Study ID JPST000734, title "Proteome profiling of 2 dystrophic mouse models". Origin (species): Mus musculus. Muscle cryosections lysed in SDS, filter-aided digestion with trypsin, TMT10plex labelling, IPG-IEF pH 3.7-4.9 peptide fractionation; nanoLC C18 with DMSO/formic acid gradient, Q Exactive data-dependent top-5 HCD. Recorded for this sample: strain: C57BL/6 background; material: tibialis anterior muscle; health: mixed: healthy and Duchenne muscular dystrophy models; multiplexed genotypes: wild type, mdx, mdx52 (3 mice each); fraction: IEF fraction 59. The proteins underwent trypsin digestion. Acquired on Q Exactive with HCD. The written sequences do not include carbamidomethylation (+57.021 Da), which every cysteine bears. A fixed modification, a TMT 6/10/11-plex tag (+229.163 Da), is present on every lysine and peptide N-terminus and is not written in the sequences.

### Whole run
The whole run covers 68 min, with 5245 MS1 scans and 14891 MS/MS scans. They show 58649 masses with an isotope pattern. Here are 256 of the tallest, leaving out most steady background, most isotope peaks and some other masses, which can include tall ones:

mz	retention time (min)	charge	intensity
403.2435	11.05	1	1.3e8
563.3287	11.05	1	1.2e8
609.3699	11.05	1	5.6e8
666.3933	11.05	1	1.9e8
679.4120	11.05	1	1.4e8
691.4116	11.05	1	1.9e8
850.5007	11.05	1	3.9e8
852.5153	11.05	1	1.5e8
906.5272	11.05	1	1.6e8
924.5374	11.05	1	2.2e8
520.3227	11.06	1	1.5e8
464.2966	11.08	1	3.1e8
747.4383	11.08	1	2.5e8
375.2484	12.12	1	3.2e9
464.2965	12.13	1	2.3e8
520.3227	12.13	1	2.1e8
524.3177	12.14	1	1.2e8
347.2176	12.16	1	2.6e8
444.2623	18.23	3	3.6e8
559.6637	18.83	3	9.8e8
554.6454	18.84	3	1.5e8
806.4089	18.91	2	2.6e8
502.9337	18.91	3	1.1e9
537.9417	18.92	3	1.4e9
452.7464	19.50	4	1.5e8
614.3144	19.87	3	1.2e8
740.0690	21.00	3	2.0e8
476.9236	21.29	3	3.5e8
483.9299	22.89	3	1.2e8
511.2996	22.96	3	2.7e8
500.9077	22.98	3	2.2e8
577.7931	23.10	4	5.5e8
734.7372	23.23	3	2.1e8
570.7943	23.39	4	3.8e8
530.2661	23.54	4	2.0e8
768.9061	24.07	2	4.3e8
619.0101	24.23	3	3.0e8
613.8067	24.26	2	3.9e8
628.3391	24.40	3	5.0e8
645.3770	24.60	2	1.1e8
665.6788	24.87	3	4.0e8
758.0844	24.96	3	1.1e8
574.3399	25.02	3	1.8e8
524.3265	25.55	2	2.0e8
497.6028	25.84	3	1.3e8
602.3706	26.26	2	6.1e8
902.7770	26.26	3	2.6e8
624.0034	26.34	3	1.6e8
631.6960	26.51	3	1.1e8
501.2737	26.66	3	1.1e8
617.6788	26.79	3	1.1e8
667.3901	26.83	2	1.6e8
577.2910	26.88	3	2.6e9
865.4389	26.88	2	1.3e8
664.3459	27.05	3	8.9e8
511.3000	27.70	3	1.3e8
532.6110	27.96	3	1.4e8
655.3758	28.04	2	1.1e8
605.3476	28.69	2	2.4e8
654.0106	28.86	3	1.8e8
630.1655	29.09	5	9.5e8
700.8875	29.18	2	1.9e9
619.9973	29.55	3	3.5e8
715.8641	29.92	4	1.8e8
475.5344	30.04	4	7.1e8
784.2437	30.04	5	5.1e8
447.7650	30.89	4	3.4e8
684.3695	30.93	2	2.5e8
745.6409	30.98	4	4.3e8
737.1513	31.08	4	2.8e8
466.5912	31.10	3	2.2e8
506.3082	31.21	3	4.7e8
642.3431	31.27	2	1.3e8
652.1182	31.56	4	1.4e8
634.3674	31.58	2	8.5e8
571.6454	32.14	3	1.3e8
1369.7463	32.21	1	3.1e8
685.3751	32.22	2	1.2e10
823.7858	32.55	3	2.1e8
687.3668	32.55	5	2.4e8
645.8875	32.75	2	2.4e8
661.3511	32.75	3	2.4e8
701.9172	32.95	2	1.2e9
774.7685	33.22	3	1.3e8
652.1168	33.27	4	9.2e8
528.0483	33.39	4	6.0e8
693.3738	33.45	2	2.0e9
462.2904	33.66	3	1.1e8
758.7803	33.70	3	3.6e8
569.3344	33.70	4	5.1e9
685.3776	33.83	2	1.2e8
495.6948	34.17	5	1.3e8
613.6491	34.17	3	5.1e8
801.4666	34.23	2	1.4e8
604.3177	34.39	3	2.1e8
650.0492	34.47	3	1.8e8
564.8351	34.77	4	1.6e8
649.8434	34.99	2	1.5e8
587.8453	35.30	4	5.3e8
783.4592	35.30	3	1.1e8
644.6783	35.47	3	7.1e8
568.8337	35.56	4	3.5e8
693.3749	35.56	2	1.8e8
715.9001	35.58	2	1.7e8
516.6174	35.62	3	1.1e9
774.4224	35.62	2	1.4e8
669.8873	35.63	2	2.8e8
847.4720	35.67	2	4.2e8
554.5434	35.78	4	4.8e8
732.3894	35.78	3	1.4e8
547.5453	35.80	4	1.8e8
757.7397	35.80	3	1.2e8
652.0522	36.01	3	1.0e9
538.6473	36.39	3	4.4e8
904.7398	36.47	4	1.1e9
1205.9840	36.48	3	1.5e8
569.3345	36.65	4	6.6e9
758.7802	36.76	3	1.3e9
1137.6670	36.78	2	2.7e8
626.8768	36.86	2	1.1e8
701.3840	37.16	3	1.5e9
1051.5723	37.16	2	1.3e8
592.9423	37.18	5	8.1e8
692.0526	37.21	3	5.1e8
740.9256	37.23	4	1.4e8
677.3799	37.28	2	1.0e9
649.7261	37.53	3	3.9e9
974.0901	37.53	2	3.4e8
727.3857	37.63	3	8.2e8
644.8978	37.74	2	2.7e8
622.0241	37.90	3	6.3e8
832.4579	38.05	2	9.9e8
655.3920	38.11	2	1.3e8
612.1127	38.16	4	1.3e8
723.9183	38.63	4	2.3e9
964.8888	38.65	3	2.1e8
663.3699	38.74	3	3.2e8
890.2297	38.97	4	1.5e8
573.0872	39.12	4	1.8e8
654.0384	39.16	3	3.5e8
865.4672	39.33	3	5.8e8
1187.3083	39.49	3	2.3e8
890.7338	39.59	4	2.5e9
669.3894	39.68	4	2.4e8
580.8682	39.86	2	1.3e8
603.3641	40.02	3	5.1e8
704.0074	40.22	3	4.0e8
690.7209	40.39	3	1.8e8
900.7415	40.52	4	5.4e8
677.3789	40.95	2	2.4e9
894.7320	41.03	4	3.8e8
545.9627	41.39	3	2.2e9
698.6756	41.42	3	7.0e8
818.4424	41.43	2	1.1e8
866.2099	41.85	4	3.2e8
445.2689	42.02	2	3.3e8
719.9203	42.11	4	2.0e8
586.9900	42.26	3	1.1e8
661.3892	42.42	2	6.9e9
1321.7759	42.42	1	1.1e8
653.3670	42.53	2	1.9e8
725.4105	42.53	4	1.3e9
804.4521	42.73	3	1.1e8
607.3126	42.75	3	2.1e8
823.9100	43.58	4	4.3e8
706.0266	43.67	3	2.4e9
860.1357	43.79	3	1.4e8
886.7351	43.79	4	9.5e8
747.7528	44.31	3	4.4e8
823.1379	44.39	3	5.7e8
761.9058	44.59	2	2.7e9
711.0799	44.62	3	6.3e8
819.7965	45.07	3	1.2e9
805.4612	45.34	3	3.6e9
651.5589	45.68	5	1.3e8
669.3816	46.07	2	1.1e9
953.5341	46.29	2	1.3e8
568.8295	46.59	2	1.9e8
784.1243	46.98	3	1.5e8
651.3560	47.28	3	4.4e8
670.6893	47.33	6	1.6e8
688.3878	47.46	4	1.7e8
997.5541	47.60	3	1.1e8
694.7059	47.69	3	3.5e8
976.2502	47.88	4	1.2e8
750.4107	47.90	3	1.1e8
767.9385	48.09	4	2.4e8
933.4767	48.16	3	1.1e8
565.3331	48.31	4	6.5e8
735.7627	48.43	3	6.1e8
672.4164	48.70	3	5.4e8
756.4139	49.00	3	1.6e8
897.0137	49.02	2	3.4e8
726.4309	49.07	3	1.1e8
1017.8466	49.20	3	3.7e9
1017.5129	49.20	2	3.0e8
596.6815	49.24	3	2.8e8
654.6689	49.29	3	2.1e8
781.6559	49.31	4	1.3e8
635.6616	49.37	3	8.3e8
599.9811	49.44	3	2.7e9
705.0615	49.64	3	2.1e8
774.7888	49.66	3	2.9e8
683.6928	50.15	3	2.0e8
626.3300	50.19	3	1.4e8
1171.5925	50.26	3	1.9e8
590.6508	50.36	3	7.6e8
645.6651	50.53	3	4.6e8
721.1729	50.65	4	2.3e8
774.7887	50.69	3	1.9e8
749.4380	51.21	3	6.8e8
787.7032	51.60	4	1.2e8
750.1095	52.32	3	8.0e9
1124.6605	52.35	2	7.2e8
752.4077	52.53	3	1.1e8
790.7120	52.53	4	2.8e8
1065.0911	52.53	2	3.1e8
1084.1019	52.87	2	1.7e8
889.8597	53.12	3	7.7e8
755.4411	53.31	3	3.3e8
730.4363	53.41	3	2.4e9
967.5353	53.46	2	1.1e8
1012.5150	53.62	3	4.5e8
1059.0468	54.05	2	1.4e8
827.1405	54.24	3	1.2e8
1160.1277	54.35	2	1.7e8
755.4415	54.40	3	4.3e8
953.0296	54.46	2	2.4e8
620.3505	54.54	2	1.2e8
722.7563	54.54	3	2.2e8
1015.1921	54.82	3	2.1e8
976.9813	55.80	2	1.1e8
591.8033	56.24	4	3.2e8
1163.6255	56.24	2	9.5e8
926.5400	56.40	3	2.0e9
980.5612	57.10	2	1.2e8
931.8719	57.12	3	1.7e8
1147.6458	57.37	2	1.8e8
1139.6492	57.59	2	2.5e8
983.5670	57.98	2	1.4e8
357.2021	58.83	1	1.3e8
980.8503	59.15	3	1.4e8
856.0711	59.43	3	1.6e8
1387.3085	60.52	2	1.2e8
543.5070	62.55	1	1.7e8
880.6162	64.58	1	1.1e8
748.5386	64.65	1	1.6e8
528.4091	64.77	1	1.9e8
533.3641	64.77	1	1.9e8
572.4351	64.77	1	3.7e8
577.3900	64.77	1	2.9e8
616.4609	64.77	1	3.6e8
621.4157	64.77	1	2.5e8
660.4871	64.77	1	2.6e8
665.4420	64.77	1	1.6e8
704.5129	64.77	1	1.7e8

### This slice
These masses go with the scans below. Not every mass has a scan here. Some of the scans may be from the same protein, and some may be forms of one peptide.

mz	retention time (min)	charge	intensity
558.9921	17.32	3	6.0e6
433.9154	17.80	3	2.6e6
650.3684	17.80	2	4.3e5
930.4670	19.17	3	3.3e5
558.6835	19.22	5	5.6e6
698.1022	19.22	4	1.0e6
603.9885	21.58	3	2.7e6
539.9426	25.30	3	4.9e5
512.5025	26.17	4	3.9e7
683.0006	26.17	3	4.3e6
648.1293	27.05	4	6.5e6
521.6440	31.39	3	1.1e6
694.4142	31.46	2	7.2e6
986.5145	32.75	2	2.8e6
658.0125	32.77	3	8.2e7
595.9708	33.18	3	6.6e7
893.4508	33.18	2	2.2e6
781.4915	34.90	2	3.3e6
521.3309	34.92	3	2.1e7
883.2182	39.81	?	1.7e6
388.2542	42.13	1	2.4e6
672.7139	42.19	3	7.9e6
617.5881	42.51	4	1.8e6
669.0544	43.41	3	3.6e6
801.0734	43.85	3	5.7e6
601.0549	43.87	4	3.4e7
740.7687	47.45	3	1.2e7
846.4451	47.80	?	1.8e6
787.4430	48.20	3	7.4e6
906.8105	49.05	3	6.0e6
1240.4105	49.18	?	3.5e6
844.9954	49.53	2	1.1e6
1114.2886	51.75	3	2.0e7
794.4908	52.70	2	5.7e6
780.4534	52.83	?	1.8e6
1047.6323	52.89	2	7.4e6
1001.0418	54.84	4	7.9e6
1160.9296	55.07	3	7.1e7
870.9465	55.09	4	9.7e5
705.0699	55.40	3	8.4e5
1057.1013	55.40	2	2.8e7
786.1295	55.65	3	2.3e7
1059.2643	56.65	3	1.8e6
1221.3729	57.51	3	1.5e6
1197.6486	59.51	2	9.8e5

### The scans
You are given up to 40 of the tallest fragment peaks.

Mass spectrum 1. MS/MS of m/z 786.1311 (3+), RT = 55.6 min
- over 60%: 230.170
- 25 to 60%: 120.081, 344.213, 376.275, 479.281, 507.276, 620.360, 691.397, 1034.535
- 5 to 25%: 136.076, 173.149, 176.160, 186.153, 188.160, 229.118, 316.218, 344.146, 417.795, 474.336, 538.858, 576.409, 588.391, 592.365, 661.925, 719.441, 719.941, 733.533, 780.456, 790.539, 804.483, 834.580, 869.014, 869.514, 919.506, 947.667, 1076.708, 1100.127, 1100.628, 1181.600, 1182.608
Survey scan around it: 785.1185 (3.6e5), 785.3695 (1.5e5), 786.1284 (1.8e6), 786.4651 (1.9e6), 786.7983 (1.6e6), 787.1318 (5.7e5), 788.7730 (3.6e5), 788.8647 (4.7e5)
Best hit: NYIALDDFVELTKK
Confidence in the match: very strong
Protein: Wolframin (Wfs1, P56695)
Ions assigned: 376.28: y1 | 733.53: y2 | 834.58: y3 | 417.80: y3(2+) | 947.67: y4 | 474.34: y4(2+) | 1076.71: y5 | 538.86: y5(2+) | 588.39: y6(2+) | 661.93: y7(2+) | 719.44: y8(2+) | 869.01: y11(2+) | 344.21: b1 | 507.28: b2 | 620.36: b3 | 691.40: b4 | 804.48: b5 | 919.51: b6 | 1034.54: b7 | 1181.60: b8 | 316.22: a1 | 479.28: a2 | 592.37: a3 | 780.46: prec-NH3(3+) | 229.12: internal-LD | 344.15: internal-LDD | 120.08: imm(F) | 136.08: imm(Y) | 230.17: tag ion | 719.94: y8(2+) iso1 | 869.51: y11(2+) iso1 | 1182.61: b8 iso1

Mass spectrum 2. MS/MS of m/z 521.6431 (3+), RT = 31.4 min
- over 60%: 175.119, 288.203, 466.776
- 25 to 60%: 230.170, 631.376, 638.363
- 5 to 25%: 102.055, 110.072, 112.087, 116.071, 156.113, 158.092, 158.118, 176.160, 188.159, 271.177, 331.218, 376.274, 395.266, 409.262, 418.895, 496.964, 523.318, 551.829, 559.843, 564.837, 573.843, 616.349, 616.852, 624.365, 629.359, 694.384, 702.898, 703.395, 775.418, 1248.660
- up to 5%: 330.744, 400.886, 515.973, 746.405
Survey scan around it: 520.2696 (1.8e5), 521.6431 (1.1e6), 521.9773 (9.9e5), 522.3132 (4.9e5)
Best hit: TKEDLTEIR
Confidence in the match: very strong
Protein: Large ribosomal subunit protein uL10 (Rplp0, P14869)
Ions assigned: 175.12: y1 | 288.20: y2 | 631.38: y5 | 746.41: y6 | 616.85: y8(2+) | 331.22: b1 | 409.26: b3(2+) | 466.78: b4(2+) | 523.32: b5(2+) | 573.84: b6(2+) | 638.36: b7(2+) | 158.09: y1-NH3 | 271.18: y2-NH3 | 564.84: b6-H2O(2+) | 629.36: b7-H2O(2+) | 102.06: imm(E) | 112.09: imm(R-NH3) | 230.17: tag ion

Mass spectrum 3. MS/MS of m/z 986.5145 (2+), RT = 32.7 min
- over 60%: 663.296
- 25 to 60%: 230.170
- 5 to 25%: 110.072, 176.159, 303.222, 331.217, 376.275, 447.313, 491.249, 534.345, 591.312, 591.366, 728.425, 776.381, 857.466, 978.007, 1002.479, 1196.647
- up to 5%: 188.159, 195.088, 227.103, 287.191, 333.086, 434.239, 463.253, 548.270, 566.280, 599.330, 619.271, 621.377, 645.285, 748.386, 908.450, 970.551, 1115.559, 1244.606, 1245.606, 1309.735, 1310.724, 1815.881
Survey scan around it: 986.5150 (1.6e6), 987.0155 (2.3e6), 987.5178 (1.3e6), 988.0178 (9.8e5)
Best hit: TCGDIPELEHGSAK
Confidence in the match: very strong
Protein: Complement factor H (Cfh, P06909)
Ions assigned: 376.28: y1 | 447.31: y2 | 534.35: y3 | 591.37: y4 | 728.43: y5 | 857.47: y6 | 970.55: y7 | 1196.65: y9 | 1309.74: y10 | 331.22: b1 | 491.25: b2 | 548.27: b3 | 663.30: b4 | 776.38: b5 | 1002.48: b7 | 1115.56: b8 | 1244.61: b9 | 645.29: b4-H2O | 303.22: a1 | 463.25: a2 | 748.39: a5 | 978.01: prec-NH3(2+) | 195.09: internal-HG | 227.10: internal-PE | 333.09: internal-CGD | 110.07: imm(H) | 230.17: tag ion | 1245.61: b9 iso1

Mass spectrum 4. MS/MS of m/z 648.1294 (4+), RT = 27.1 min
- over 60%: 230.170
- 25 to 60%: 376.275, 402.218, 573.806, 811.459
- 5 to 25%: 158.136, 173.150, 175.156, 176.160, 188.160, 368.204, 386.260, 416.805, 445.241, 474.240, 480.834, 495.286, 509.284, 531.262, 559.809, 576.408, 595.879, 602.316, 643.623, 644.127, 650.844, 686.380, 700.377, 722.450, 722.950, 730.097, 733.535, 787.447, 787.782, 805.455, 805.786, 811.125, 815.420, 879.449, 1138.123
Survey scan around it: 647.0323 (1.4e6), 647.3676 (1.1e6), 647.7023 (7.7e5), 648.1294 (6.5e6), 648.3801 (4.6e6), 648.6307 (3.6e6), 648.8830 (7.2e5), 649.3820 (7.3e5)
Best hit: GDEKEEGPVTEQVKK
Confidence in the match: very strong
Protein: Ataxin-2-like protein (Atxn2l, Q7TQH0)
Ions assigned: 376.28: y1 | 733.54: y2 | 416.81: y3(2+) | 480.83: y4(2+) | 595.88: y6(2+) | 722.45: y9(2+) | 730.10: y13(3+) | 402.22: b2 | 531.26: b3 | 509.28: b5(2+) | 573.81: b6(2+) | 602.32: b7(2+) | 650.84: b8(2+) | 700.38: b9(2+) | 815.42: b11(2+) | 879.45: b12(2+) | 643.62: prec-H2O(4+) | 230.17: tag ion | 722.95: y9(2+) iso1

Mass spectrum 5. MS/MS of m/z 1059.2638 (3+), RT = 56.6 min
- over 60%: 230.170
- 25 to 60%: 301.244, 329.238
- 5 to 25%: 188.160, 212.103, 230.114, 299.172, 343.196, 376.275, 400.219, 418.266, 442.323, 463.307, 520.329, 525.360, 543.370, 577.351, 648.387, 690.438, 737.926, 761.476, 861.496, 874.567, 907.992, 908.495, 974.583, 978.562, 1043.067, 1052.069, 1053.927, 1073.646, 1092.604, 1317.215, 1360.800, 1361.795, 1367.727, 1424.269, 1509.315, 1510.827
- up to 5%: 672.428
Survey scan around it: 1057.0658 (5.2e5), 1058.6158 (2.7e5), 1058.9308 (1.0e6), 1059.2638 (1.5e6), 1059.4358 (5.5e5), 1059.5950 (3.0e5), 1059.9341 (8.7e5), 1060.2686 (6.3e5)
Best hit: VLTFALSEEVRPQDTVSVIGGVAGGSK at M+1
Confidence in the match: moderate
Next best: VLTFALSEEVRPQ[+0.9840]DTVSVIGGVAGGSK (very weak)
Protein: Puromycin-sensitive aminopeptidase (Npepps, Q11011)
Ions assigned (best match): 376.28: y1 | 463.31: y2 | 520.33: y3 | 577.35: y4 | 648.39: y5 | 861.50: y8 | 974.58: y9 | 1073.65: y10 | 1360.80: y13 | 978.56: y18(2+) | 329.24: b1 | 442.32: b2 | 543.37: b3 | 690.44: b4 | 761.48: b5 | 874.57: b6 | 737.93: b11(2+) | 907.99: b14(2+) | 525.36: b3-H2O | 672.43: b4-H2O | 301.24: a1 | 230.17: tag ion | 908.50: b14(2+) iso1 | 1361.80: y13 iso1

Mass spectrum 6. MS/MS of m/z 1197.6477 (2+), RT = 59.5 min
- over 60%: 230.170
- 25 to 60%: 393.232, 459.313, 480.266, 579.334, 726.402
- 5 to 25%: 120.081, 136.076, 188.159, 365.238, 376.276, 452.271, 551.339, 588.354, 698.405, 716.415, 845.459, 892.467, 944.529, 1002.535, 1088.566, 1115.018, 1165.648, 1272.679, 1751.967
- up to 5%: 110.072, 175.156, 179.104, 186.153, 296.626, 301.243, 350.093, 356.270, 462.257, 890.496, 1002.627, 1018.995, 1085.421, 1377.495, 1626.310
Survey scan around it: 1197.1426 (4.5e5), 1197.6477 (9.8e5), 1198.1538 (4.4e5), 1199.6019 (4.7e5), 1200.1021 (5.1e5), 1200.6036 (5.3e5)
Best hit: YSVFFQSLAIVEQEM[+15.9949]K at M+1
Confidence in the match: moderate
Protein: 26S proteasome non-ATPase regulatory subunit 6 (Psmd6, Q99JI4), if the peptide is right
Ions assigned: 376.28: y1 | 393.23: b1 | 480.27: b2 | 579.33: b3 | 726.40: b4 | 1088.57: b7 | 1272.68: b9 | 459.31: y2-CH4SO | 588.35: y3-CH4SO | 716.42: y4-CH4SO | 845.46: y5-CH4SO | 944.53: y6-CH4SO | 462.26: b2-H2O | 365.24: a1 | 452.27: a2 | 551.34: a3 | 698.41: a4 | 120.08: imm(F) | 136.08: imm(Y) | 230.17: tag ion

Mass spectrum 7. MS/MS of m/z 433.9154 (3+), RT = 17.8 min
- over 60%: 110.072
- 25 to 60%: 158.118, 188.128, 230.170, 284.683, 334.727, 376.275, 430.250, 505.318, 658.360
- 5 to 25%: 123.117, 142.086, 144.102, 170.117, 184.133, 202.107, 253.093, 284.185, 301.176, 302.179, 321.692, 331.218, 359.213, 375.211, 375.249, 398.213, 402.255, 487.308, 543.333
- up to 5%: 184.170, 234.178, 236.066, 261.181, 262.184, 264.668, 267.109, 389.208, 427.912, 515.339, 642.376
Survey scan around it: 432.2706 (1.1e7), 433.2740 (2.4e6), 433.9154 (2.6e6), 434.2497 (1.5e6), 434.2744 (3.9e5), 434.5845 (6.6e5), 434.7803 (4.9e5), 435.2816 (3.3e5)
Best hit: EAIDHEK
Confidence in the match: very strong
Protein: Ribosomal protein S6 kinase alpha-1 (Rps6ka1, P18653)
Ions assigned: 376.28: y1 | 505.32: y2 | 642.38: y3 | 321.69: y3(2+) | 359.21: b1 | 430.25: b2 | 543.33: b3 | 658.36: b4 | 398.21: b5(2+) | 487.31: y2-H2O | 389.21: b5-H2O(2+) | 331.22: a1 | 402.26: a2 | 515.34: a3 | 427.91: prec-H2O(3+) | 253.09: internal-DH | 267.11: internal-HE | 110.07: imm(H) | 230.17: tag ion

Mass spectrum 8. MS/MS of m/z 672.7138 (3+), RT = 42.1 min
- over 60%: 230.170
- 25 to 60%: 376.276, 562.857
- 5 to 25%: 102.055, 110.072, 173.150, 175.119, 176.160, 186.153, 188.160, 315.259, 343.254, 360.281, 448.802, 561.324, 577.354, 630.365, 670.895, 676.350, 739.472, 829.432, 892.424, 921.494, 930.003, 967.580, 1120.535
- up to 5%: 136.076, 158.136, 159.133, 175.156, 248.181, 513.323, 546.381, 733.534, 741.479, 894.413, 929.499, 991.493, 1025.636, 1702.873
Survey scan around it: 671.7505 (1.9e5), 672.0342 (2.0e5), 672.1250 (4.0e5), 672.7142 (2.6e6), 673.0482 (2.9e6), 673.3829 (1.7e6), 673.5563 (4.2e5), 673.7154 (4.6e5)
Best hit: LW[+31.9898]DTDVEYKK
Confidence in the match: strong
Protein: Transducin beta-like protein 2 (Tbl2, Q9R099)
Ions assigned: 376.28: y1 | 733.53: y2 | 448.80: y3(2+) | 1025.64: y4 | 513.32: y4(2+) | 562.86: y5(2+) | 670.90: y7(2+) | 343.25: b1 | 561.32: b2 | 676.35: b3 | 892.42: b5 | 991.49: b6 | 1120.54: b7 | 315.26: a1 | 102.06: imm(E) | 136.08: imm(Y) | 230.17: tag ion

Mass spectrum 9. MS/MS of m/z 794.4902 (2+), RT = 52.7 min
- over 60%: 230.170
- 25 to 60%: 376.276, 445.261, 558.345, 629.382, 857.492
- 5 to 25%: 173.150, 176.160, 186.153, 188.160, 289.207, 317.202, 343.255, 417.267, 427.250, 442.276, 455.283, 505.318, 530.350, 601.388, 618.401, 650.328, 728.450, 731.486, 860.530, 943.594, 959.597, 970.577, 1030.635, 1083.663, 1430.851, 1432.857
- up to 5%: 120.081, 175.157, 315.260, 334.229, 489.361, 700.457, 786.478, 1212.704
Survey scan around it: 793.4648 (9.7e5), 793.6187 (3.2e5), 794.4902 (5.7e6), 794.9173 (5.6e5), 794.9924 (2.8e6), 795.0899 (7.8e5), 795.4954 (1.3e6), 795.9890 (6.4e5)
Best hit: RWRQ[+0.9840]LIEK
Confidence in the match: strong
Protein: Protein kinase C and casein kinase substrate in neurons protein 1 (Pacsin1, Q61644)
Ions assigned: 376.28: y1 | 505.32: y2 | 618.40: y3 | 731.49: y4 | 860.53: y5 | 728.45: b3 | 857.49: b4 | 970.58: b5 | 1083.66: b6 | 1212.70: b7 | 700.46: a3 | 230.17: tag ion

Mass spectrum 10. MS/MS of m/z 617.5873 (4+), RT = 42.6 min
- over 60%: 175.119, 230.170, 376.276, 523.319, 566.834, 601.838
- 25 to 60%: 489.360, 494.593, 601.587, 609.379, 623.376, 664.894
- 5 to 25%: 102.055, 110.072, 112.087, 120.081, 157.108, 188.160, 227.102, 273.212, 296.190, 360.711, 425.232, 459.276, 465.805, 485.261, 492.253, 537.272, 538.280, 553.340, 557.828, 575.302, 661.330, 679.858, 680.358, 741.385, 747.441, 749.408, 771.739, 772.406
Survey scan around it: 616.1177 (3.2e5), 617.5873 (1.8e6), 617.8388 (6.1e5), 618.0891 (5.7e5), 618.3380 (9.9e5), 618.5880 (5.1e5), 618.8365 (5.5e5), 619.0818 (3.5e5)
Best hit: LKTEDSLM[+15.9949]PEEEFLRR
Confidence in the match: very strong
Protein: Splicing factor 3A subunit 1 (Sf3a1, Q8K4Z5)
Ions assigned: 175.12: y1 | 296.19: y4(2+) | 360.71: y5(2+) | 425.23: y6(2+) | 538.28: y8(2+) | 465.81: b4(2+) | 523.32: b5(2+) | 566.83: b6(2+) | 623.38: b7(2+) | 157.11: y1-H2O | 557.83: b6-H2O(2+) | 601.59: prec-CH4SO(4+) | 102.06: imm(E) | 112.09: imm(R-NH3) | 120.08: imm(F) | 230.17: tag ion | 601.84: prec-CH4SO(4+) iso1

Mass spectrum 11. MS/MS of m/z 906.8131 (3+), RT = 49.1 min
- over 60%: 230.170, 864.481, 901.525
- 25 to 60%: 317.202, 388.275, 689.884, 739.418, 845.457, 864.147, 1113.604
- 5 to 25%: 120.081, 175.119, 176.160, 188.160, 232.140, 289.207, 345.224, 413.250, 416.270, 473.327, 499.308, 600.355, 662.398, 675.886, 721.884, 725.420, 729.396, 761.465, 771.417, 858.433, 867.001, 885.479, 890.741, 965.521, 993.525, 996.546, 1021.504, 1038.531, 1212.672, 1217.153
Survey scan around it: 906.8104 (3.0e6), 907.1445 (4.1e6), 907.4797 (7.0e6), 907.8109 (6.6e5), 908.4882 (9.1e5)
Best hit: SVM[+15.9949]TEEYKVPDGM[+15.9949]VGFIIGR
Confidence in the match: very strong
Protein: Far upstream element-binding protein 1 (Fubp1, Q91WJ8)
Ions assigned: 175.12: y1 | 232.14: y2 | 345.22: y3 | 662.40: y6 | 761.47: y7 | 965.52: y9 | 317.20: b1 | 416.27: b2 | 721.88: b8(2+) | 771.42: b9(2+) | 901.53: y9-CH4SO | 1113.60: y11-CH4SO | 1212.67: y12-CH4SO | 499.31: b3-CH4SO | 600.36: b4-CH4SO | 729.40: b5-CH4SO | 1021.50: b7-CH4SO | 289.21: a1 | 388.28: a2 | 885.48: prec-CH4SO(3+) | 120.08: imm(F) | 230.17: tag ion

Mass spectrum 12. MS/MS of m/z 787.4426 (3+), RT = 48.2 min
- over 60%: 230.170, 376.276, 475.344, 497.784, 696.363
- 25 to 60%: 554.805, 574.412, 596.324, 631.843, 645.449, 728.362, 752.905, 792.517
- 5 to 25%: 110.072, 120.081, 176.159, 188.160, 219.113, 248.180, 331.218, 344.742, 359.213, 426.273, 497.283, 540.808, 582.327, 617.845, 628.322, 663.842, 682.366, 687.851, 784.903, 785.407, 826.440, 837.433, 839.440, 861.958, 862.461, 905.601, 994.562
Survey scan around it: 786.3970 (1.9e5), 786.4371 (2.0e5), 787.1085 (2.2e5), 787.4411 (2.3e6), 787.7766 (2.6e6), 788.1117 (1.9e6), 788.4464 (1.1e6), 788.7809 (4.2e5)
Best hit: EKYDNM[+15.9949]AELFAVVK
Confidence in the match: very strong
Protein: Vacuolar protein sorting-associated protein 28 homolog (Vps28, Q9D1C8)
Ions assigned: 376.28: y1 | 475.34: y2 | 574.41: y3 | 645.45: y4 | 792.52: y5 | 905.60: y6 | 359.21: b1 | 994.56: b4 | 497.78: b4(2+) | 554.81: b5(2+) | 628.32: b6(2+) | 663.84: b7(2+) | 728.36: b8(2+) | 784.90: b9(2+) | 331.22: a1 | 219.11: internal-FA | 120.08: imm(F) | 230.17: tag ion | 785.41: b9(2+) iso1

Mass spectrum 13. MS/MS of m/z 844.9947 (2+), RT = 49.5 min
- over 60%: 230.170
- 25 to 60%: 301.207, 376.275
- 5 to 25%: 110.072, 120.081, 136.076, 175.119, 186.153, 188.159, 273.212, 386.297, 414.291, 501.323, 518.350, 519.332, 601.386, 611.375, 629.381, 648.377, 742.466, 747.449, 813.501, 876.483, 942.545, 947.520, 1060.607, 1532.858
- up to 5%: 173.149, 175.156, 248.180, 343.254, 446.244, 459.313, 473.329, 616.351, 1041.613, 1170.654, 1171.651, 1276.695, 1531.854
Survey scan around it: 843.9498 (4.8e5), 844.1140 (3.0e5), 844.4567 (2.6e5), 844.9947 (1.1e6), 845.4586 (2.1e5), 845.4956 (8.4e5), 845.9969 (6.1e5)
Best hit: ALSQLAEVEE[+14.0157]K
Confidence in the match: strong
Protein: Sorting nexin-2 (Snx2, Q9CWK8) (or a close relative)
Ions assigned: 376.28: y1 | 519.33: y2 | 648.38: y3 | 747.45: y4 | 876.48: y5 | 947.52: y6 | 1060.61: y7 | 301.21: b1 | 414.29: b2 | 501.32: b3 | 629.38: b4 | 742.47: b5 | 813.50: b6 | 942.55: b7 | 1041.61: b8 | 1170.65: b9 | 611.38: b4-H2O | 273.21: a1 | 386.30: a2 | 473.33: a3 | 601.39: a4 | 230.17: tag ion | 1171.65: b9 iso1

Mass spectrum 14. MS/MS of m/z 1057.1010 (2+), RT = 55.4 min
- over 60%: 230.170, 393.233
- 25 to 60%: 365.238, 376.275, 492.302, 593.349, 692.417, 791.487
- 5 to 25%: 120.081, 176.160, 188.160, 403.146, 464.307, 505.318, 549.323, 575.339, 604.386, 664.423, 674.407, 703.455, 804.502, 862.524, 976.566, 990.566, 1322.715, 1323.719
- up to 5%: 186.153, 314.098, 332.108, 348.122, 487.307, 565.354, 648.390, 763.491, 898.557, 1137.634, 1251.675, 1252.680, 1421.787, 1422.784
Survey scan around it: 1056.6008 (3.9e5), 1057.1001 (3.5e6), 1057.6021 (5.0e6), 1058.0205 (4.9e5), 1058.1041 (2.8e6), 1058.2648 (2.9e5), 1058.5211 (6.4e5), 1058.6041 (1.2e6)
Best hit: YVTVVANFGETVVEK
Confidence in the match: very strong
Protein: Complement C3 (C3, P01027)
Ions assigned: 376.28: y1 | 505.32: y2 | 604.39: y3 | 703.46: y4 | 804.50: y5 | 990.57: y7 | 1137.63: y8 | 1251.68: y9 | 1322.72: y10 | 1421.79: y11 | 393.23: b1 | 492.30: b2 | 593.35: b3 | 692.42: b4 | 791.49: b5 | 862.52: b6 | 976.57: b7 | 487.31: y2-H2O | 575.34: b3-H2O | 674.41: b4-H2O | 365.24: a1 | 464.31: a2 | 565.35: a3 | 664.42: a4 | 763.49: a5 | 120.08: imm(F) | 230.17: tag ion | 1252.68: y9 iso1 | 1323.72: y10 iso1 | 1422.78: y11 iso1

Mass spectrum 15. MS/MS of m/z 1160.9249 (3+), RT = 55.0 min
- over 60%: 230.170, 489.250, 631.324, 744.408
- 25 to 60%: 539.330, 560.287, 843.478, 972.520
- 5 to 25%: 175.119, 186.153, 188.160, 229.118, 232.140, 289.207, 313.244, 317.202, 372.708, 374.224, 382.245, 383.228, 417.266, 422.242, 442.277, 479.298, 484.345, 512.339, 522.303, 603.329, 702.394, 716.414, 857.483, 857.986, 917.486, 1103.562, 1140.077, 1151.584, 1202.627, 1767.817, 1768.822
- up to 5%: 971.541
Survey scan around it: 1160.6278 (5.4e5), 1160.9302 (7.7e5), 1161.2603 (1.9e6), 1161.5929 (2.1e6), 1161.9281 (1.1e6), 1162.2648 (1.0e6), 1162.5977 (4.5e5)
Best hit: SGDAAIVEMVPGKPMCVESFSQYPPLGR
Confidence in the match: very strong
Protein: Elongation factor 1-alpha 2 (Eef1a2, P62631)
Ions assigned: 175.12: y1 | 232.14: y2 | 442.28: y4 | 539.33: y5 | 702.39: y6 | 917.49: y8 | 1151.58: y10 | 1767.82: y15 | 1140.08: y18(2+) | 317.20: b1 | 374.22: b2 | 489.25: b3 | 560.29: b4 | 631.32: b5 | 744.41: b6 | 843.48: b7 | 972.52: b8 | 1103.56: b9 | 1202.63: b10 | 857.48: b13(2+) | 522.30: y5-NH3 | 289.21: a1 | 603.33: a5 | 716.41: a6 | 229.12: internal-VE | 512.34: internal-PGK | 230.17: tag ion | 857.99: b13(2+) iso1 | 1768.82: y15 iso1

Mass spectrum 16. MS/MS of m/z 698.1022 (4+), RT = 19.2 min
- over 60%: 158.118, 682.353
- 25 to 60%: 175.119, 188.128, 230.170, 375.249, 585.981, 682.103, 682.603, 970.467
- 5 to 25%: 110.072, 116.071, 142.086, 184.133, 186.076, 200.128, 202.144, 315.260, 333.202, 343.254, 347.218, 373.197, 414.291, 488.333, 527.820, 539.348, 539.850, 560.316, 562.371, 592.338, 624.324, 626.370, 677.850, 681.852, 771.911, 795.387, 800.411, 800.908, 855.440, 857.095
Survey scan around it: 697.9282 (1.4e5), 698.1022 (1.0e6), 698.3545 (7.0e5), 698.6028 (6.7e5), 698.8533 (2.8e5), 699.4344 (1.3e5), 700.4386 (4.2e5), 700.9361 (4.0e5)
Best hit: IAM[+15.9949]ENDDGRTEEEKHSAVQR
Confidence in the match: strong
Protein: Ataxin-2-like protein (Atxn2l, Q7TQH0)
Ions assigned: 175.12: y1 | 560.32: y5 | 527.82: y7(2+) | 592.34: y8(2+) | 771.91: y11(2+) | 585.98: y13(3+) | 624.32: y14(3+) | 343.25: b1 | 414.29: b2 | 626.37: b4-CH4SO | 855.44: b6-CH4SO | 970.47: b7-CH4SO | 315.26: a1 | 682.10: prec-CH4SO(4+) | 110.07: imm(H) | 230.17: tag ion | 682.35: prec-CH4SO(4+) iso1 | 682.60: prec-CH4SO(4+) iso2

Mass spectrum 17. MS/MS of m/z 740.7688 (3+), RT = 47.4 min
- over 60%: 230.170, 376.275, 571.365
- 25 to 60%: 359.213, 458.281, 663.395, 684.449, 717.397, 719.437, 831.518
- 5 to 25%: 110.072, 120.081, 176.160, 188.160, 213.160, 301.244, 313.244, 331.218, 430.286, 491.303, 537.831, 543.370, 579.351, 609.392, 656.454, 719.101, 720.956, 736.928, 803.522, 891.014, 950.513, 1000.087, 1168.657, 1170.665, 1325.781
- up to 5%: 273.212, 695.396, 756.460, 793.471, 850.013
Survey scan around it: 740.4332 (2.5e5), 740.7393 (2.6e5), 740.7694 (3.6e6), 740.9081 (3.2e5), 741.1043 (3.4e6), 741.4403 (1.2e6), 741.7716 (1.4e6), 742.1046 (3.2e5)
Best hit: EVLLFPAM[+15.9949]KPEDK
Confidence in the match: very strong
Protein: Lysine--tRNA ligase (Kars1, Q99MN1)
Ions assigned: 376.28: y1 | 491.30: y2 | 717.40: y4 | 537.83: y5(2+) | 695.40: y8(2+) | 359.21: b1 | 458.28: b2 | 571.37: b3 | 684.45: b4 | 831.52: b5 | 1325.78: y8-CH4SO | 663.40: y8-CH4SO(2+) | 331.22: a1 | 430.29: a2 | 543.37: a3 | 656.45: a4 | 803.52: a5 | 719.44: prec-CH4SO(3+) | 213.16: internal-VL | 120.08: imm(F) | 230.17: tag ion

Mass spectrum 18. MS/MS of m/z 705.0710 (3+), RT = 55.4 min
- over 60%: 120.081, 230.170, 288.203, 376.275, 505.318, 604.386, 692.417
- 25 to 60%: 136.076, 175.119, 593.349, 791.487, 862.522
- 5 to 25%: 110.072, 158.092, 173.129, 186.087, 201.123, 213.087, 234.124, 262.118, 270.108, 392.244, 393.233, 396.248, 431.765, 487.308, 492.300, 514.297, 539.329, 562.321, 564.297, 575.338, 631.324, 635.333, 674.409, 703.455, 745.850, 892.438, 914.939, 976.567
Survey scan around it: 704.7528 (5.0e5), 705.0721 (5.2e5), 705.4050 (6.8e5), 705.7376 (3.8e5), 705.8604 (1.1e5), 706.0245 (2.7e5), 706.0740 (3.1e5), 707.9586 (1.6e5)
Same neutral mass as scan 14, at another charge and at about the same time. Recurring here: scan 14's b4, b5, b6, b7, y1, y2, y3 and y4.
Best hit: YVTVVANFGETVVEK
Confidence in the match: very strong
Protein: Complement C3 (C3, P01027)
Ions assigned: 376.28: y1 | 505.32: y2 | 604.39: y3 | 703.46: y4 | 393.23: b1 | 492.30: b2 | 593.35: b3 | 692.42: b4 | 791.49: b5 | 862.52: b6 | 976.57: b7 | 487.31: y2-H2O | 575.34: b3-H2O | 674.41: b4-H2O | 158.09: internal-AN-CO | 173.13: internal-VT-CO | 186.09: internal-AN | 201.12: internal-VT | 234.12: internal-NF-CO | 262.12: internal-NF | 120.08: imm(F) | 136.08: imm(Y) | 230.17: tag ion

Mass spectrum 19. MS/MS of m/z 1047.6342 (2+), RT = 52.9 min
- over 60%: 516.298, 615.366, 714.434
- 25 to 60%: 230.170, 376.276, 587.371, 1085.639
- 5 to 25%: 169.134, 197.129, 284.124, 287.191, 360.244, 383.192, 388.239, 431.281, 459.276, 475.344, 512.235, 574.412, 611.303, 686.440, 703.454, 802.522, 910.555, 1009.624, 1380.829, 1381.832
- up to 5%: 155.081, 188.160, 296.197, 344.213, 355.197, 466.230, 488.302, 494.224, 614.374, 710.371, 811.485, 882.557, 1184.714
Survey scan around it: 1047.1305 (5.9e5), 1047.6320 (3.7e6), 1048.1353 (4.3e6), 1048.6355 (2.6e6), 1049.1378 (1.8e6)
Best hit: GTAGVVPVVPGEVEVVK
Confidence in the match: very strong
Protein: Mitogen-activated protein kinase 3 (Mapk3, Q63844)
Ions assigned: 376.28: y1 | 475.34: y2 | 574.41: y3 | 703.45: y4 | 802.52: y5 | 1085.64: y8 | 1184.71: y9 | 1380.83: y11 | 287.19: b1 | 388.24: b2 | 459.28: b3 | 516.30: b4 | 615.37: b5 | 714.43: b6 | 811.49: b7 | 910.56: b8 | 1009.62: b9 | 360.24: a2 | 431.28: a3 | 488.30: a4 | 587.37: a5 | 686.44: a6 | 882.56: a8 | 155.08: internal-PG | 169.13: internal-VP-CO | 197.13: internal-VP | 284.12: internal-PGE | 296.20: internal-VVP | 383.19: internal-VPGE | 512.24: internal-PGEVE | 611.30: internal-PGEVEV | 230.17: tag ion | 1381.83: y11 iso1

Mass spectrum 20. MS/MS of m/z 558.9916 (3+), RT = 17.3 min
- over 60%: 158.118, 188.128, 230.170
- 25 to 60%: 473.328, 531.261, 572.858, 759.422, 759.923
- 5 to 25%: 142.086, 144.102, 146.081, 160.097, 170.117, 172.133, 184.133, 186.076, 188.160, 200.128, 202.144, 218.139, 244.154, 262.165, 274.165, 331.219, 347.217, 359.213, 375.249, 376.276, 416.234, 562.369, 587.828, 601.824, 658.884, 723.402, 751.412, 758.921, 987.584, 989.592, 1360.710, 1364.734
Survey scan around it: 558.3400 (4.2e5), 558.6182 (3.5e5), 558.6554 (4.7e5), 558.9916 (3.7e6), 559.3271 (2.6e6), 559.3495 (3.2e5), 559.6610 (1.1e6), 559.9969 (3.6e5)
Best hit: EGDGQKEPK
Confidence in the match: very strong
Protein: Supervillin (Svil, Q8K4L3)
Ions assigned: 376.28: y1 | 473.33: y2 | 572.86: y6(2+) | 658.88: y8(2+) | 359.21: b1 | 416.23: b2 | 531.26: b3 | 601.82: b7(2+) | 331.22: a1 | 230.17: tag ion

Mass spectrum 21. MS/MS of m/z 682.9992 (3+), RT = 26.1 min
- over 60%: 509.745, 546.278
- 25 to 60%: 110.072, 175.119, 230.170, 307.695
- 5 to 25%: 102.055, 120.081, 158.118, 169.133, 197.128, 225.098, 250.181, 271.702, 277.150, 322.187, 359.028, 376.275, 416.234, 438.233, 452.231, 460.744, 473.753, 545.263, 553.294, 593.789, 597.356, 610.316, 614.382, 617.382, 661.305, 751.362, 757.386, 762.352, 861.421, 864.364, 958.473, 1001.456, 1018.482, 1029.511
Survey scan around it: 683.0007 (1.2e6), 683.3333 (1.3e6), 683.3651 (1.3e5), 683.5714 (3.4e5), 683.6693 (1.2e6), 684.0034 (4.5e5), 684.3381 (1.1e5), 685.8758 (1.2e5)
Best hit: LRDCEDAPVTDSHFR
Confidence in the match: very strong
Protein: Cartilage intermediate layer protein 2 (Cilp2, D3Z7H8)
Ions assigned: 175.12: y1 | 322.19: y2 | 546.28: y4 | 661.31: y5 | 762.35: y6 | 861.42: y7 | 958.47: y8 | 1029.51: y9 | 250.18: b2(2+) | 614.38: b3 | 307.70: b3(2+) | 452.23: b5(2+) | 1018.48: b6 | 509.75: b6(2+) | 545.26: b7(2+) | 593.79: b8(2+) | 751.36: b11(2+) | 597.36: b3-NH3 | 757.39: b4-NH3 | 1001.46: b6-NH3 | 169.13: internal-PV-CO | 197.13: internal-PV | 225.10: internal-SH | 102.06: imm(E) | 110.07: imm(H) | 120.08: imm(F) | 230.17: tag ion

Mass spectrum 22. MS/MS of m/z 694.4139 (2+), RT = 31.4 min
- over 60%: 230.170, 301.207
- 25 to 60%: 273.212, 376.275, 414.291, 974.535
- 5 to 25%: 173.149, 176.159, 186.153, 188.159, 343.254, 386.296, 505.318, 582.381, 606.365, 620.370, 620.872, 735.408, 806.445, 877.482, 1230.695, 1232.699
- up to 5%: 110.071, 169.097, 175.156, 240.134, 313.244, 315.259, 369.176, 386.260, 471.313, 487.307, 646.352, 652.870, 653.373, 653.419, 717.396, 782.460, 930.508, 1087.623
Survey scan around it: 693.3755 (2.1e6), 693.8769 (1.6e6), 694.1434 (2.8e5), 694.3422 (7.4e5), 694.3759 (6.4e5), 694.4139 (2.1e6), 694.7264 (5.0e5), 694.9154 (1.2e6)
Best hit: ALPAAETEK
Confidence in the match: very strong
Protein: NudC domain-containing protein 3 (Nudcd3, Q8R1N4)
Ions assigned: 376.28: y1 | 505.32: y2 | 606.37: y3 | 735.41: y4 | 806.45: y5 | 877.48: y6 | 974.54: y7 | 1087.62: y8 | 301.21: b1 | 414.29: b2 | 582.38: b4 | 653.42: b5 | 782.46: b6 | 487.31: y2-H2O | 717.40: y4-H2O | 273.21: a1 | 386.30: a2 | 169.10: internal-PA | 240.13: internal-PAA | 369.18: internal-PAAE | 230.17: tag ion

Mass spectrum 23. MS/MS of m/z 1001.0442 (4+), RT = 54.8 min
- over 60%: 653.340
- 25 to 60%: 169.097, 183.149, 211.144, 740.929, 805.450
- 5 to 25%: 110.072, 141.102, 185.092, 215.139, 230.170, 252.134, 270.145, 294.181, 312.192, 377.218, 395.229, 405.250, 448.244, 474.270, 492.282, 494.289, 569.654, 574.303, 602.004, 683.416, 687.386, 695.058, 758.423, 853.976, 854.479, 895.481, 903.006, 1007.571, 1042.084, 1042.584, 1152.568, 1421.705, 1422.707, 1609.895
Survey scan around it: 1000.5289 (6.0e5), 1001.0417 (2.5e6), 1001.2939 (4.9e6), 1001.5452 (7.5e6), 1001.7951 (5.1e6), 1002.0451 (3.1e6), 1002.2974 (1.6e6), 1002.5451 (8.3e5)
Best hit: ESQLAHIKDEPPPLSPAPLTPATPSSLDPFFSR
Confidence in the match: strong
Protein: E3 ubiquitin-protein ligase HUWE1 (Huwe1, Q7TMY8)
Ions assigned: 653.34: y5 | 1152.57: y10 | 1421.71: y13 | 574.30: b3 | 687.39: b4 | 758.42: b5 | 895.48: b6 | 448.24: b6(2+) | 683.42: b8(2+) | 740.93: b9(2+) | 494.29: b9(3+) | 1609.90: b10 | 805.45: b10(2+) | 853.98: b11(2+) | 569.65: b11(3+) | 602.00: b12(3+) | 1007.57: b14(2+) | 1042.08: b15-H2O(2+) | 141.10: internal-PA-CO | 169.10: internal-PA | 183.15: internal-PL-CO | 185.09: internal-SP | 211.14: internal-PL | 215.14: internal-LT | 252.13: internal-TPA-H2O | 270.15: internal-TPA | 294.18: internal-PLT-H2O | 312.19: internal-PLT | 395.23: internal-PPLS | 405.25: internal-PPPL | 492.28: internal-PPPLS | 110.07: imm(H) | 230.17: tag ion | 854.48: b11(2+) iso1 | 1042.58: b15-H2O(2+) iso1 | 1422.71: y13 iso1

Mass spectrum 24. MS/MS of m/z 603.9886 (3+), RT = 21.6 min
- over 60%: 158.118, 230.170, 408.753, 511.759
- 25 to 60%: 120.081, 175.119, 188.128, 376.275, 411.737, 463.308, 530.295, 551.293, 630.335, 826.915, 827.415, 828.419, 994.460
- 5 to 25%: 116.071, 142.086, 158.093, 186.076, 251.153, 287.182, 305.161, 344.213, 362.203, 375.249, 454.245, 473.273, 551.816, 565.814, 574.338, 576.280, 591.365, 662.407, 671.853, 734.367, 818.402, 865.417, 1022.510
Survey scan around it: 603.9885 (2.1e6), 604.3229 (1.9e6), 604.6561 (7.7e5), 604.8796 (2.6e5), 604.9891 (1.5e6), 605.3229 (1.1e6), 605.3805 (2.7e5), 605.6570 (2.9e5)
Best hit: NKDENAETQFR
Confidence in the match: very strong
Protein: DnaJ homolog subfamily C member 1 (Dnajc1, Q61712)
Ions assigned: 175.12: y1 | 551.29: y4 | 865.42: y7 | 994.46: y8 | 344.21: b1 | 408.75: b3(2+) | 473.27: b4(2+) | 530.30: b5(2+) | 565.81: b6(2+) | 630.34: b7(2+) | 158.09: y1-NH3 | 305.16: y2-NH3 | 671.85: b8-H2O(2+) | 120.08: imm(F) | 230.17: tag ion

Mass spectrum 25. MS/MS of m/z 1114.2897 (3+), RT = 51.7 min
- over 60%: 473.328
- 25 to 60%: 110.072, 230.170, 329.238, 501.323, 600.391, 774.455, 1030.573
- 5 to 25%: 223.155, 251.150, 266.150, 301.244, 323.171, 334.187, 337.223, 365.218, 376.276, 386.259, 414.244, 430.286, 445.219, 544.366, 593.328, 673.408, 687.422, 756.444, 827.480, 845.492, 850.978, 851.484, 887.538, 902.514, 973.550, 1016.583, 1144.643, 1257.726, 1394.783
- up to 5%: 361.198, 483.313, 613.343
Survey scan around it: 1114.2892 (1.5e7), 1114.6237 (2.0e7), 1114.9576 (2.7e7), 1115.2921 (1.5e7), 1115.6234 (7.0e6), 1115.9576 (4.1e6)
Best hit: VTAVSSAGAGPPAVLDQPVHIQEITEAPK
Confidence in the match: very strong
Protein: Myosin-binding protein H (Mybph, P70402)
Ions assigned: 376.28: y1 | 473.33: y2 | 544.37: y3 | 673.41: y4 | 887.54: y6 | 1016.58: y7 | 1144.64: y8 | 1257.73: y9 | 329.24: b1 | 430.29: b2 | 501.32: b3 | 600.39: b4 | 687.42: b5 | 774.46: b6 | 845.49: b7 | 902.51: b8 | 973.55: b9 | 1030.57: b10 | 1394.78: b14 | 850.98: y13-H2O(2+) | 483.31: b3-H2O | 756.44: b6-H2O | 827.48: b7-H2O | 301.24: a1 | 223.16: internal-HI-CO | 251.15: internal-HI | 266.15: internal-PPA | 323.17: internal-AGPP | 334.19: internal-PVH | 365.22: internal-PPAV | 593.33: internal-PPAVLD | 110.07: imm(H) | 230.17: tag ion | 851.48: y13-H2O(2+) iso1

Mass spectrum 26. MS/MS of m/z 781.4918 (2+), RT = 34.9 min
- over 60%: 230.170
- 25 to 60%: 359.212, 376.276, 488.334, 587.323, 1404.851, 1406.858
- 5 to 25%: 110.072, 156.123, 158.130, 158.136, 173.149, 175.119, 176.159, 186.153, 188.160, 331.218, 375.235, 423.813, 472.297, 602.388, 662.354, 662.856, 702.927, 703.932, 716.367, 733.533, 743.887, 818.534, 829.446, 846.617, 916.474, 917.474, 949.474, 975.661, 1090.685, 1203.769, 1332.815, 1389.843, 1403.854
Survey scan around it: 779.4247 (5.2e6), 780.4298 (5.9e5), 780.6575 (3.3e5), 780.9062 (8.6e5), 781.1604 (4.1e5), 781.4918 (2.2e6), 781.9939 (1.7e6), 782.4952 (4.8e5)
Best hit: ELDELKK
Confidence in the match: very strong
Protein: Sodium/potassium-transporting ATPase subunit alpha-2 (Atp1a2, Q6PIE5)
Ions assigned: 376.28: y1 | 733.53: y2 | 846.62: y3 | 975.66: y4 | 488.33: y4(2+) | 1090.69: y5 | 1203.77: y6 | 602.39: y6(2+) | 359.21: b1 | 472.30: b2 | 587.32: b3 | 716.37: b4 | 829.45: b5 | 331.22: a1 | 230.17: tag ion

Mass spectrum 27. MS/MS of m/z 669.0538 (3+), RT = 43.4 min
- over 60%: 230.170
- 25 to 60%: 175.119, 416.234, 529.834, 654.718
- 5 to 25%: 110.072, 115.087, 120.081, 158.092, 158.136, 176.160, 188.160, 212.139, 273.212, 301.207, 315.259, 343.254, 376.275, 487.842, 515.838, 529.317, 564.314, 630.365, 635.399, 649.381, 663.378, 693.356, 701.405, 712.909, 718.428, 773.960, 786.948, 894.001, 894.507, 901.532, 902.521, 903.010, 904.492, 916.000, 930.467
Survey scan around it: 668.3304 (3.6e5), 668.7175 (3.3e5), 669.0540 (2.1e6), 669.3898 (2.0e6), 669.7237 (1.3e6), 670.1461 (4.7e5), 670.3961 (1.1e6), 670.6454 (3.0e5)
Best hit: ADITAKPR[+0.9840]EFIER
Confidence in the match: strong
Protein: Myosin-binding protein H (Mybph, P70402)
Ions assigned: 175.12: y1 | 564.31: y4 | 693.36: y5 | 301.21: b1 | 416.23: b2 | 529.32: b3 | 630.37: b4 | 701.41: b5 | 529.83: b6(2+) | 158.09: y1-NH3 | 930.47: y7-NH3 | 786.95: y11-NH3(2+) | 712.91: b9-NH3(2+) | 273.21: a1 | 663.38: prec-NH3(3+) | 120.08: imm(F) | 230.17: tag ion

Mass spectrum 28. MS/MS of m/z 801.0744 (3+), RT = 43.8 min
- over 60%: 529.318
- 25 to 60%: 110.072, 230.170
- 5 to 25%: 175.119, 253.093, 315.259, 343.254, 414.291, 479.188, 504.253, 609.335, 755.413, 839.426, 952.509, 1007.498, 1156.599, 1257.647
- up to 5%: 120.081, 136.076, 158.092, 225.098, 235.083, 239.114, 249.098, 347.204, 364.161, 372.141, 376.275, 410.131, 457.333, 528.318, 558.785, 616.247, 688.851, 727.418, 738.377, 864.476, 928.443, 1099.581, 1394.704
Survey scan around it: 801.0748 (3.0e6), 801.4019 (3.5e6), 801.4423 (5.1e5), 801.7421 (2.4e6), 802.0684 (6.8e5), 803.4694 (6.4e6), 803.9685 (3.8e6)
Best hit: IADPEHDHTGFLTEYVATR
Confidence in the match: very strong
Protein: Mitogen-activated protein kinase 3 (Mapk3, Q63844)
Ions assigned: 175.12: y1 | 347.20: y3 | 609.34: y5 | 738.38: y6 | 839.43: y7 | 952.51: y8 | 1099.58: y9 | 1156.60: y10 | 1257.65: y11 | 1394.70: y12 | 343.25: b1 | 414.29: b2 | 529.32: b3 | 755.41: b5 | 1007.50: b7 | 504.25: b7(2+) | 158.09: y1-NH3 | 688.85: y12-H2O(2+) | 315.26: a1 | 727.42: a5 | 225.10: internal-HD-CO | 239.11: internal-HT | 253.09: internal-HD | 364.16: internal-PEH | 479.19: internal-DPEH | 616.25: internal-PEHDH | 110.07: imm(H) | 120.08: imm(F) | 136.08: imm(Y) | 230.17: tag ion

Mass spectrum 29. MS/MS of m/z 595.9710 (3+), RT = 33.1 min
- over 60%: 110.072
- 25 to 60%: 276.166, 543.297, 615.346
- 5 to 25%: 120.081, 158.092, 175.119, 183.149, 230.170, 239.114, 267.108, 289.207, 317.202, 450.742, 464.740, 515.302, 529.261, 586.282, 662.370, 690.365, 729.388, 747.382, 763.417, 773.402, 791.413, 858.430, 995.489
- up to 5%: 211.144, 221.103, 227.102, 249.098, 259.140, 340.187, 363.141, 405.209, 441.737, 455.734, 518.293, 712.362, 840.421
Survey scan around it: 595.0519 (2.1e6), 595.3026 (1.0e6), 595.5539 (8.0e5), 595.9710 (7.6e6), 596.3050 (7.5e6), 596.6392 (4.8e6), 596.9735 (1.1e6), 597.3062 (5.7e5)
Best hit: SPEFTHENPLETR
Confidence in the match: very strong
Protein: Sodium/potassium-transporting ATPase subunit alpha-2 (Atp1a2, Q6PIE5)
Ions assigned: 175.12: y1 | 276.17: y2 | 405.21: y3 | 518.29: y4 | 615.35: y5 | 729.39: y6 | 858.43: y7 | 995.49: y8 | 317.20: b1 | 543.30: b3 | 690.37: b4 | 791.41: b5 | 464.74: b6(2+) | 529.26: b7(2+) | 586.28: b8(2+) | 158.09: y1-NH3 | 259.14: y2-NH3 | 712.36: y6-NH3 | 840.42: y7-H2O | 773.40: b5-H2O | 455.73: b6-H2O(2+) | 289.21: a1 | 515.30: a3 | 662.37: a4 | 763.42: a5 | 183.15: internal-PL-CO | 211.14: internal-PL | 221.10: internal-TH-H2O | 227.10: internal-PE | 239.11: internal-TH | 249.10: internal-HE-H2O | 267.11: internal-HE | 340.19: internal-PLE | 110.07: imm(H) | 120.08: imm(F) | 230.17: tag ion

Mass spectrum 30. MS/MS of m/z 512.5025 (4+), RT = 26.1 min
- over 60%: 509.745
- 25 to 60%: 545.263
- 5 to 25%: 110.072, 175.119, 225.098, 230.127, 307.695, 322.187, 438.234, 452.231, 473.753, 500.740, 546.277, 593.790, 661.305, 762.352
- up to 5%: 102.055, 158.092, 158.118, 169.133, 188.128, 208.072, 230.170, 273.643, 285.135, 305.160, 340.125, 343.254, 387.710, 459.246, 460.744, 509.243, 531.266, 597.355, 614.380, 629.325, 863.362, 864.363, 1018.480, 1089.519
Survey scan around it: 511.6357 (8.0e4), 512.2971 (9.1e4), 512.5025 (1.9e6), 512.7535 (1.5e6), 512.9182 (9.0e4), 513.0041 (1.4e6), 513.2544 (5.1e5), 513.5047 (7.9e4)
The same neutral mass as scan 21, in a different charge state and at about the same time. Recurring here: scan 21's b6(2+), b7(2+), b8(2+), y1, y2, y4, y5 and y6.
Best hit: LRDCEDAPVTDSHFR
Confidence in the match: very strong
Protein: Cartilage intermediate layer protein 2 (Cilp2, D3Z7H8)
Ions assigned: 175.12: y1 | 322.19: y2 | 459.25: y3 | 230.13: y3(2+) | 546.28: y4 | 273.64: y4(2+) | 661.31: y5 | 762.35: y6 | 343.25: b1 | 614.38: b3 | 307.70: b3(2+) | 387.71: b4(2+) | 452.23: b5(2+) | 1018.48: b6 | 509.75: b6(2+) | 1089.52: b7 | 545.26: b7(2+) | 593.79: b8(2+) | 158.09: y1-NH3 | 305.16: y2-NH3 | 597.36: b3-NH3 | 500.74: b6-H2O(2+) | 225.10: internal-SH | 285.14: internal-HF | 340.13: internal-DSH | 102.06: imm(E) | 110.07: imm(H) | 230.17: tag ion

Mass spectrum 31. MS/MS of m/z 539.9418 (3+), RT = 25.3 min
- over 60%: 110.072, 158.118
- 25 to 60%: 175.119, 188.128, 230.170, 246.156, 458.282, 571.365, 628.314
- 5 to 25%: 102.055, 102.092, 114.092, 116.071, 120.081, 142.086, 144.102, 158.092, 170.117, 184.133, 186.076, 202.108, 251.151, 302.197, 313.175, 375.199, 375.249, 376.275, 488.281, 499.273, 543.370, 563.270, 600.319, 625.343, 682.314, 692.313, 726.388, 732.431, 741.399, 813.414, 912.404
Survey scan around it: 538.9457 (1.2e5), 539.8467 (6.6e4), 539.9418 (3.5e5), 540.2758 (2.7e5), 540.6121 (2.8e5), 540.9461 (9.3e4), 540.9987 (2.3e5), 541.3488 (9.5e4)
Best hit: GM[+15.9949]EELSTHLEAR
Confidence in the match: very strong
Protein: Nesprin-2 (Syne2, Q6ZWQ0)
Ions assigned: 175.12: y1 | 246.16: y2 | 375.20: y3 | 488.28: y4 | 625.34: y5 | 313.18: y5(2+) | 726.39: y6 | 813.41: y7 | 563.27: b3 | 692.31: b4 | 158.09: y1-NH3 | 499.27: b3-CH4SO | 628.31: b4-CH4SO | 741.40: b5-CH4SO | 102.06: imm(E) | 110.07: imm(H) | 230.17: tag ion

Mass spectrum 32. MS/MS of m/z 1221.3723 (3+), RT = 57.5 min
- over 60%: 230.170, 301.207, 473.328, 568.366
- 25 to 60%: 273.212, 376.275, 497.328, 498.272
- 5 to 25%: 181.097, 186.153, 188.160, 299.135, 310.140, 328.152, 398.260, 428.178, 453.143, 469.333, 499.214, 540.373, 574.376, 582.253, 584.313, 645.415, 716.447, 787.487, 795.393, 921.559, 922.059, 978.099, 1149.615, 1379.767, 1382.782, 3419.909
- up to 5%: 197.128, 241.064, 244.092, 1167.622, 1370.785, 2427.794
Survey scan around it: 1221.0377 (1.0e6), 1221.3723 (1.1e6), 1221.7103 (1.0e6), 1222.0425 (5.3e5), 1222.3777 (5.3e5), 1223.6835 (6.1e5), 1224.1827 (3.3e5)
Best hit: APVAPSNEATIVPTEIPTSLKN[+0.9840]ALAAATPK at M+1
Confidence in the match: strong
Protein: Nascent polypeptide-associated complex subunit alpha, muscle-specific form (Naca, P70670)
Ions assigned: 376.28: y1 | 473.33: y2 | 574.38: y3 | 645.42: y4 | 716.45: y5 | 787.49: y6 | 921.56: y14(2+) | 978.10: y15(2+) | 301.21: b1 | 398.26: b2 | 497.33: b3 | 568.37: b4 | 1167.62: b10 | 1379.77: b12 | 1149.62: b10-H2O | 273.21: a1 | 469.33: a3 | 540.37: a4 | 197.13: internal-PV | 244.09: internal-NE | 299.14: internal-PSN | 310.14: internal-PTE-H2O | 328.15: internal-PTE | 428.18: internal-PSNE | 499.21: internal-PSNEA | 230.17: tag ion | 922.06: y14(2+) iso1

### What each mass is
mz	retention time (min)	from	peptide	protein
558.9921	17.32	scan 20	EGDGQKEPK	Svil
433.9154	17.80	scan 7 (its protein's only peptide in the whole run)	EAIDHEK	Rps6ka1 (rests on one peptide)
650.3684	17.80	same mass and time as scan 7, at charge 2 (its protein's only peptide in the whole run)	EAIDHEK	Rps6ka1 (rests on one peptide)
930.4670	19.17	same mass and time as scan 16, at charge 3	IAM[+15.9949]ENDDGRTEEEKHSAVQR	Atxn2l
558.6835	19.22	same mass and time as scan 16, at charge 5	IAM[+15.9949]ENDDGRTEEEKHSAVQR	Atxn2l
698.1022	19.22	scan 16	IAM[+15.9949]ENDDGRTEEEKHSAVQR	Atxn2l
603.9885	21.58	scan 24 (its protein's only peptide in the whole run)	NKDENAETQFR	Dnajc1 (rests on one peptide)
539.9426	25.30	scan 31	GM[+15.9949]EELSTHLEAR	Syne2
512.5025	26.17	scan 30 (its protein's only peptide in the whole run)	LRDCEDAPVTDSHFR	Cilp2 (rests on one peptide)
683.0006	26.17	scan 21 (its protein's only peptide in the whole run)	LRDCEDAPVTDSHFR	Cilp2 (rests on one peptide)
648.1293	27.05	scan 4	GDEKEEGPVTEQVKK	Atxn2l
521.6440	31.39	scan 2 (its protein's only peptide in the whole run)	TKEDLTEIR	Rplp0 (rests on one peptide)
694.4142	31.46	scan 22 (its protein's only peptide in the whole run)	ALPAAETEK	Nudcd3 (rests on one peptide)
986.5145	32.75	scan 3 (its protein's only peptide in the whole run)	TCGDIPELEHGSAK	Cfh (rests on one peptide)
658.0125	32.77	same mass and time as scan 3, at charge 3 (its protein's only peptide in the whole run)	TCGDIPELEHGSAK	Cfh (rests on one peptide)
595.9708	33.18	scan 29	SPEFTHENPLETR	Atp1a2
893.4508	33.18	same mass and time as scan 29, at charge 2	SPEFTHENPLETR	Atp1a2
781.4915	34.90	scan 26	ELDELKK	Atp1a2
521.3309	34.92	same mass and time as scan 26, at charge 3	ELDELKK	Atp1a2
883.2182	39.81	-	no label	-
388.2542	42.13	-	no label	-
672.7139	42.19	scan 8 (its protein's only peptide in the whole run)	LW[+31.9898]DTDVEYKK	Tbl2 (rests on one peptide)
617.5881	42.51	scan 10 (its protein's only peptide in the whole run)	LKTEDSLM[+15.9949]PEEEFLRR	Sf3a1 (rests on one peptide)
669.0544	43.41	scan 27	ADITAKPR[+0.9840]EFIER	Mybph
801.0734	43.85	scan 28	IADPEHDHTGFLTEYVATR	Mapk3
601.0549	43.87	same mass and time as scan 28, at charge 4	IADPEHDHTGFLTEYVATR	Mapk3
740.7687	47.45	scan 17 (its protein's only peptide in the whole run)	EVLLFPAM[+15.9949]KPEDK	Kars1 (rests on one peptide)
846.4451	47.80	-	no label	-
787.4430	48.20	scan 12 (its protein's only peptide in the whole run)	EKYDNM[+15.9949]AELFAVVK	Vps28 (rests on one peptide)
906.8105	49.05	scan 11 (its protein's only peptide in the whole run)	SVM[+15.9949]TEEYKVPDGM[+15.9949]VGFIIGR	Fubp1 (rests on one peptide)
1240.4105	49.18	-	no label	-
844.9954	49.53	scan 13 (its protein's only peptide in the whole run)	ALSQLAEVEE[+14.0157]K	Snx2 (or a close relative) (rests on one peptide)
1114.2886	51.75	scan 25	VTAVSSAGAGPPAVLDQPVHIQEITEAPK	Mybph
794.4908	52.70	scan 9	RWRQ[+0.9840]LIEK	Pacsin1
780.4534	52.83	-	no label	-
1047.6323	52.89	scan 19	GTAGVVPVVPGEVEVVK	Mapk3
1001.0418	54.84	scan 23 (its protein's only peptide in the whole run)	ESQLAHIKDEPPPLSPAPLTPATPSSLDPFFSR	Huwe1 (rests on one peptide)
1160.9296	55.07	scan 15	SGDAAIVEMVPGKPMCVESFSQYPPLGR	Eef1a2
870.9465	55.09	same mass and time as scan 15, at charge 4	SGDAAIVEMVPGKPMCVESFSQYPPLGR	Eef1a2
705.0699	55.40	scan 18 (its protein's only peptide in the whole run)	YVTVVANFGETVVEK	C3 (rests on one peptide)
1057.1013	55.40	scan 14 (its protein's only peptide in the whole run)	YVTVVANFGETVVEK	C3 (rests on one peptide)
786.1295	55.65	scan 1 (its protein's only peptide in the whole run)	NYIALDDFVELTKK	Wfs1 (rests on one peptide)
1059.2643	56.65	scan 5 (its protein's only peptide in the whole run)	VLTFALSEEVRPQDTVSVIGGVAGGSK at M+1 (uncertain)	Npepps (rests on one peptide)
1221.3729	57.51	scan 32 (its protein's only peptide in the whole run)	APVAPSNEATIVPTEIPTSLKN[+0.9840]ALAAATPK at M+1	Naca (rests on one peptide)
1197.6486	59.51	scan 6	YSVFFQSLAIVEQEM[+15.9949]K at M+1 (uncertain)	Psmd6, if the peptide is right

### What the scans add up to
- Scans 4 and 16: 2 peptides of Ataxin-2-like protein (Atxn2l, Q7TQH0). These scans cover residues 311-330 and 645-659 of its 1049 residues.
- Scans 19 and 28: 2 peptides of Mitogen-activated protein kinase 3 (Mapk3, Q63844). These scans cover residues 17-33 and 191-209 of its 380 residues.
- Scans 25 and 27: 2 peptides of Myosin-binding protein H (Mybph, P70402). These scans cover residues 151-179 and 370-382 of its 483 residues.
- Scans 26 and 29: 2 peptides of Sodium/potassium-transporting ATPase subunit alpha-2 (Atp1a2, Q6PIE5). These scans cover residues 29-35 and 226-238 of its 1020 residues.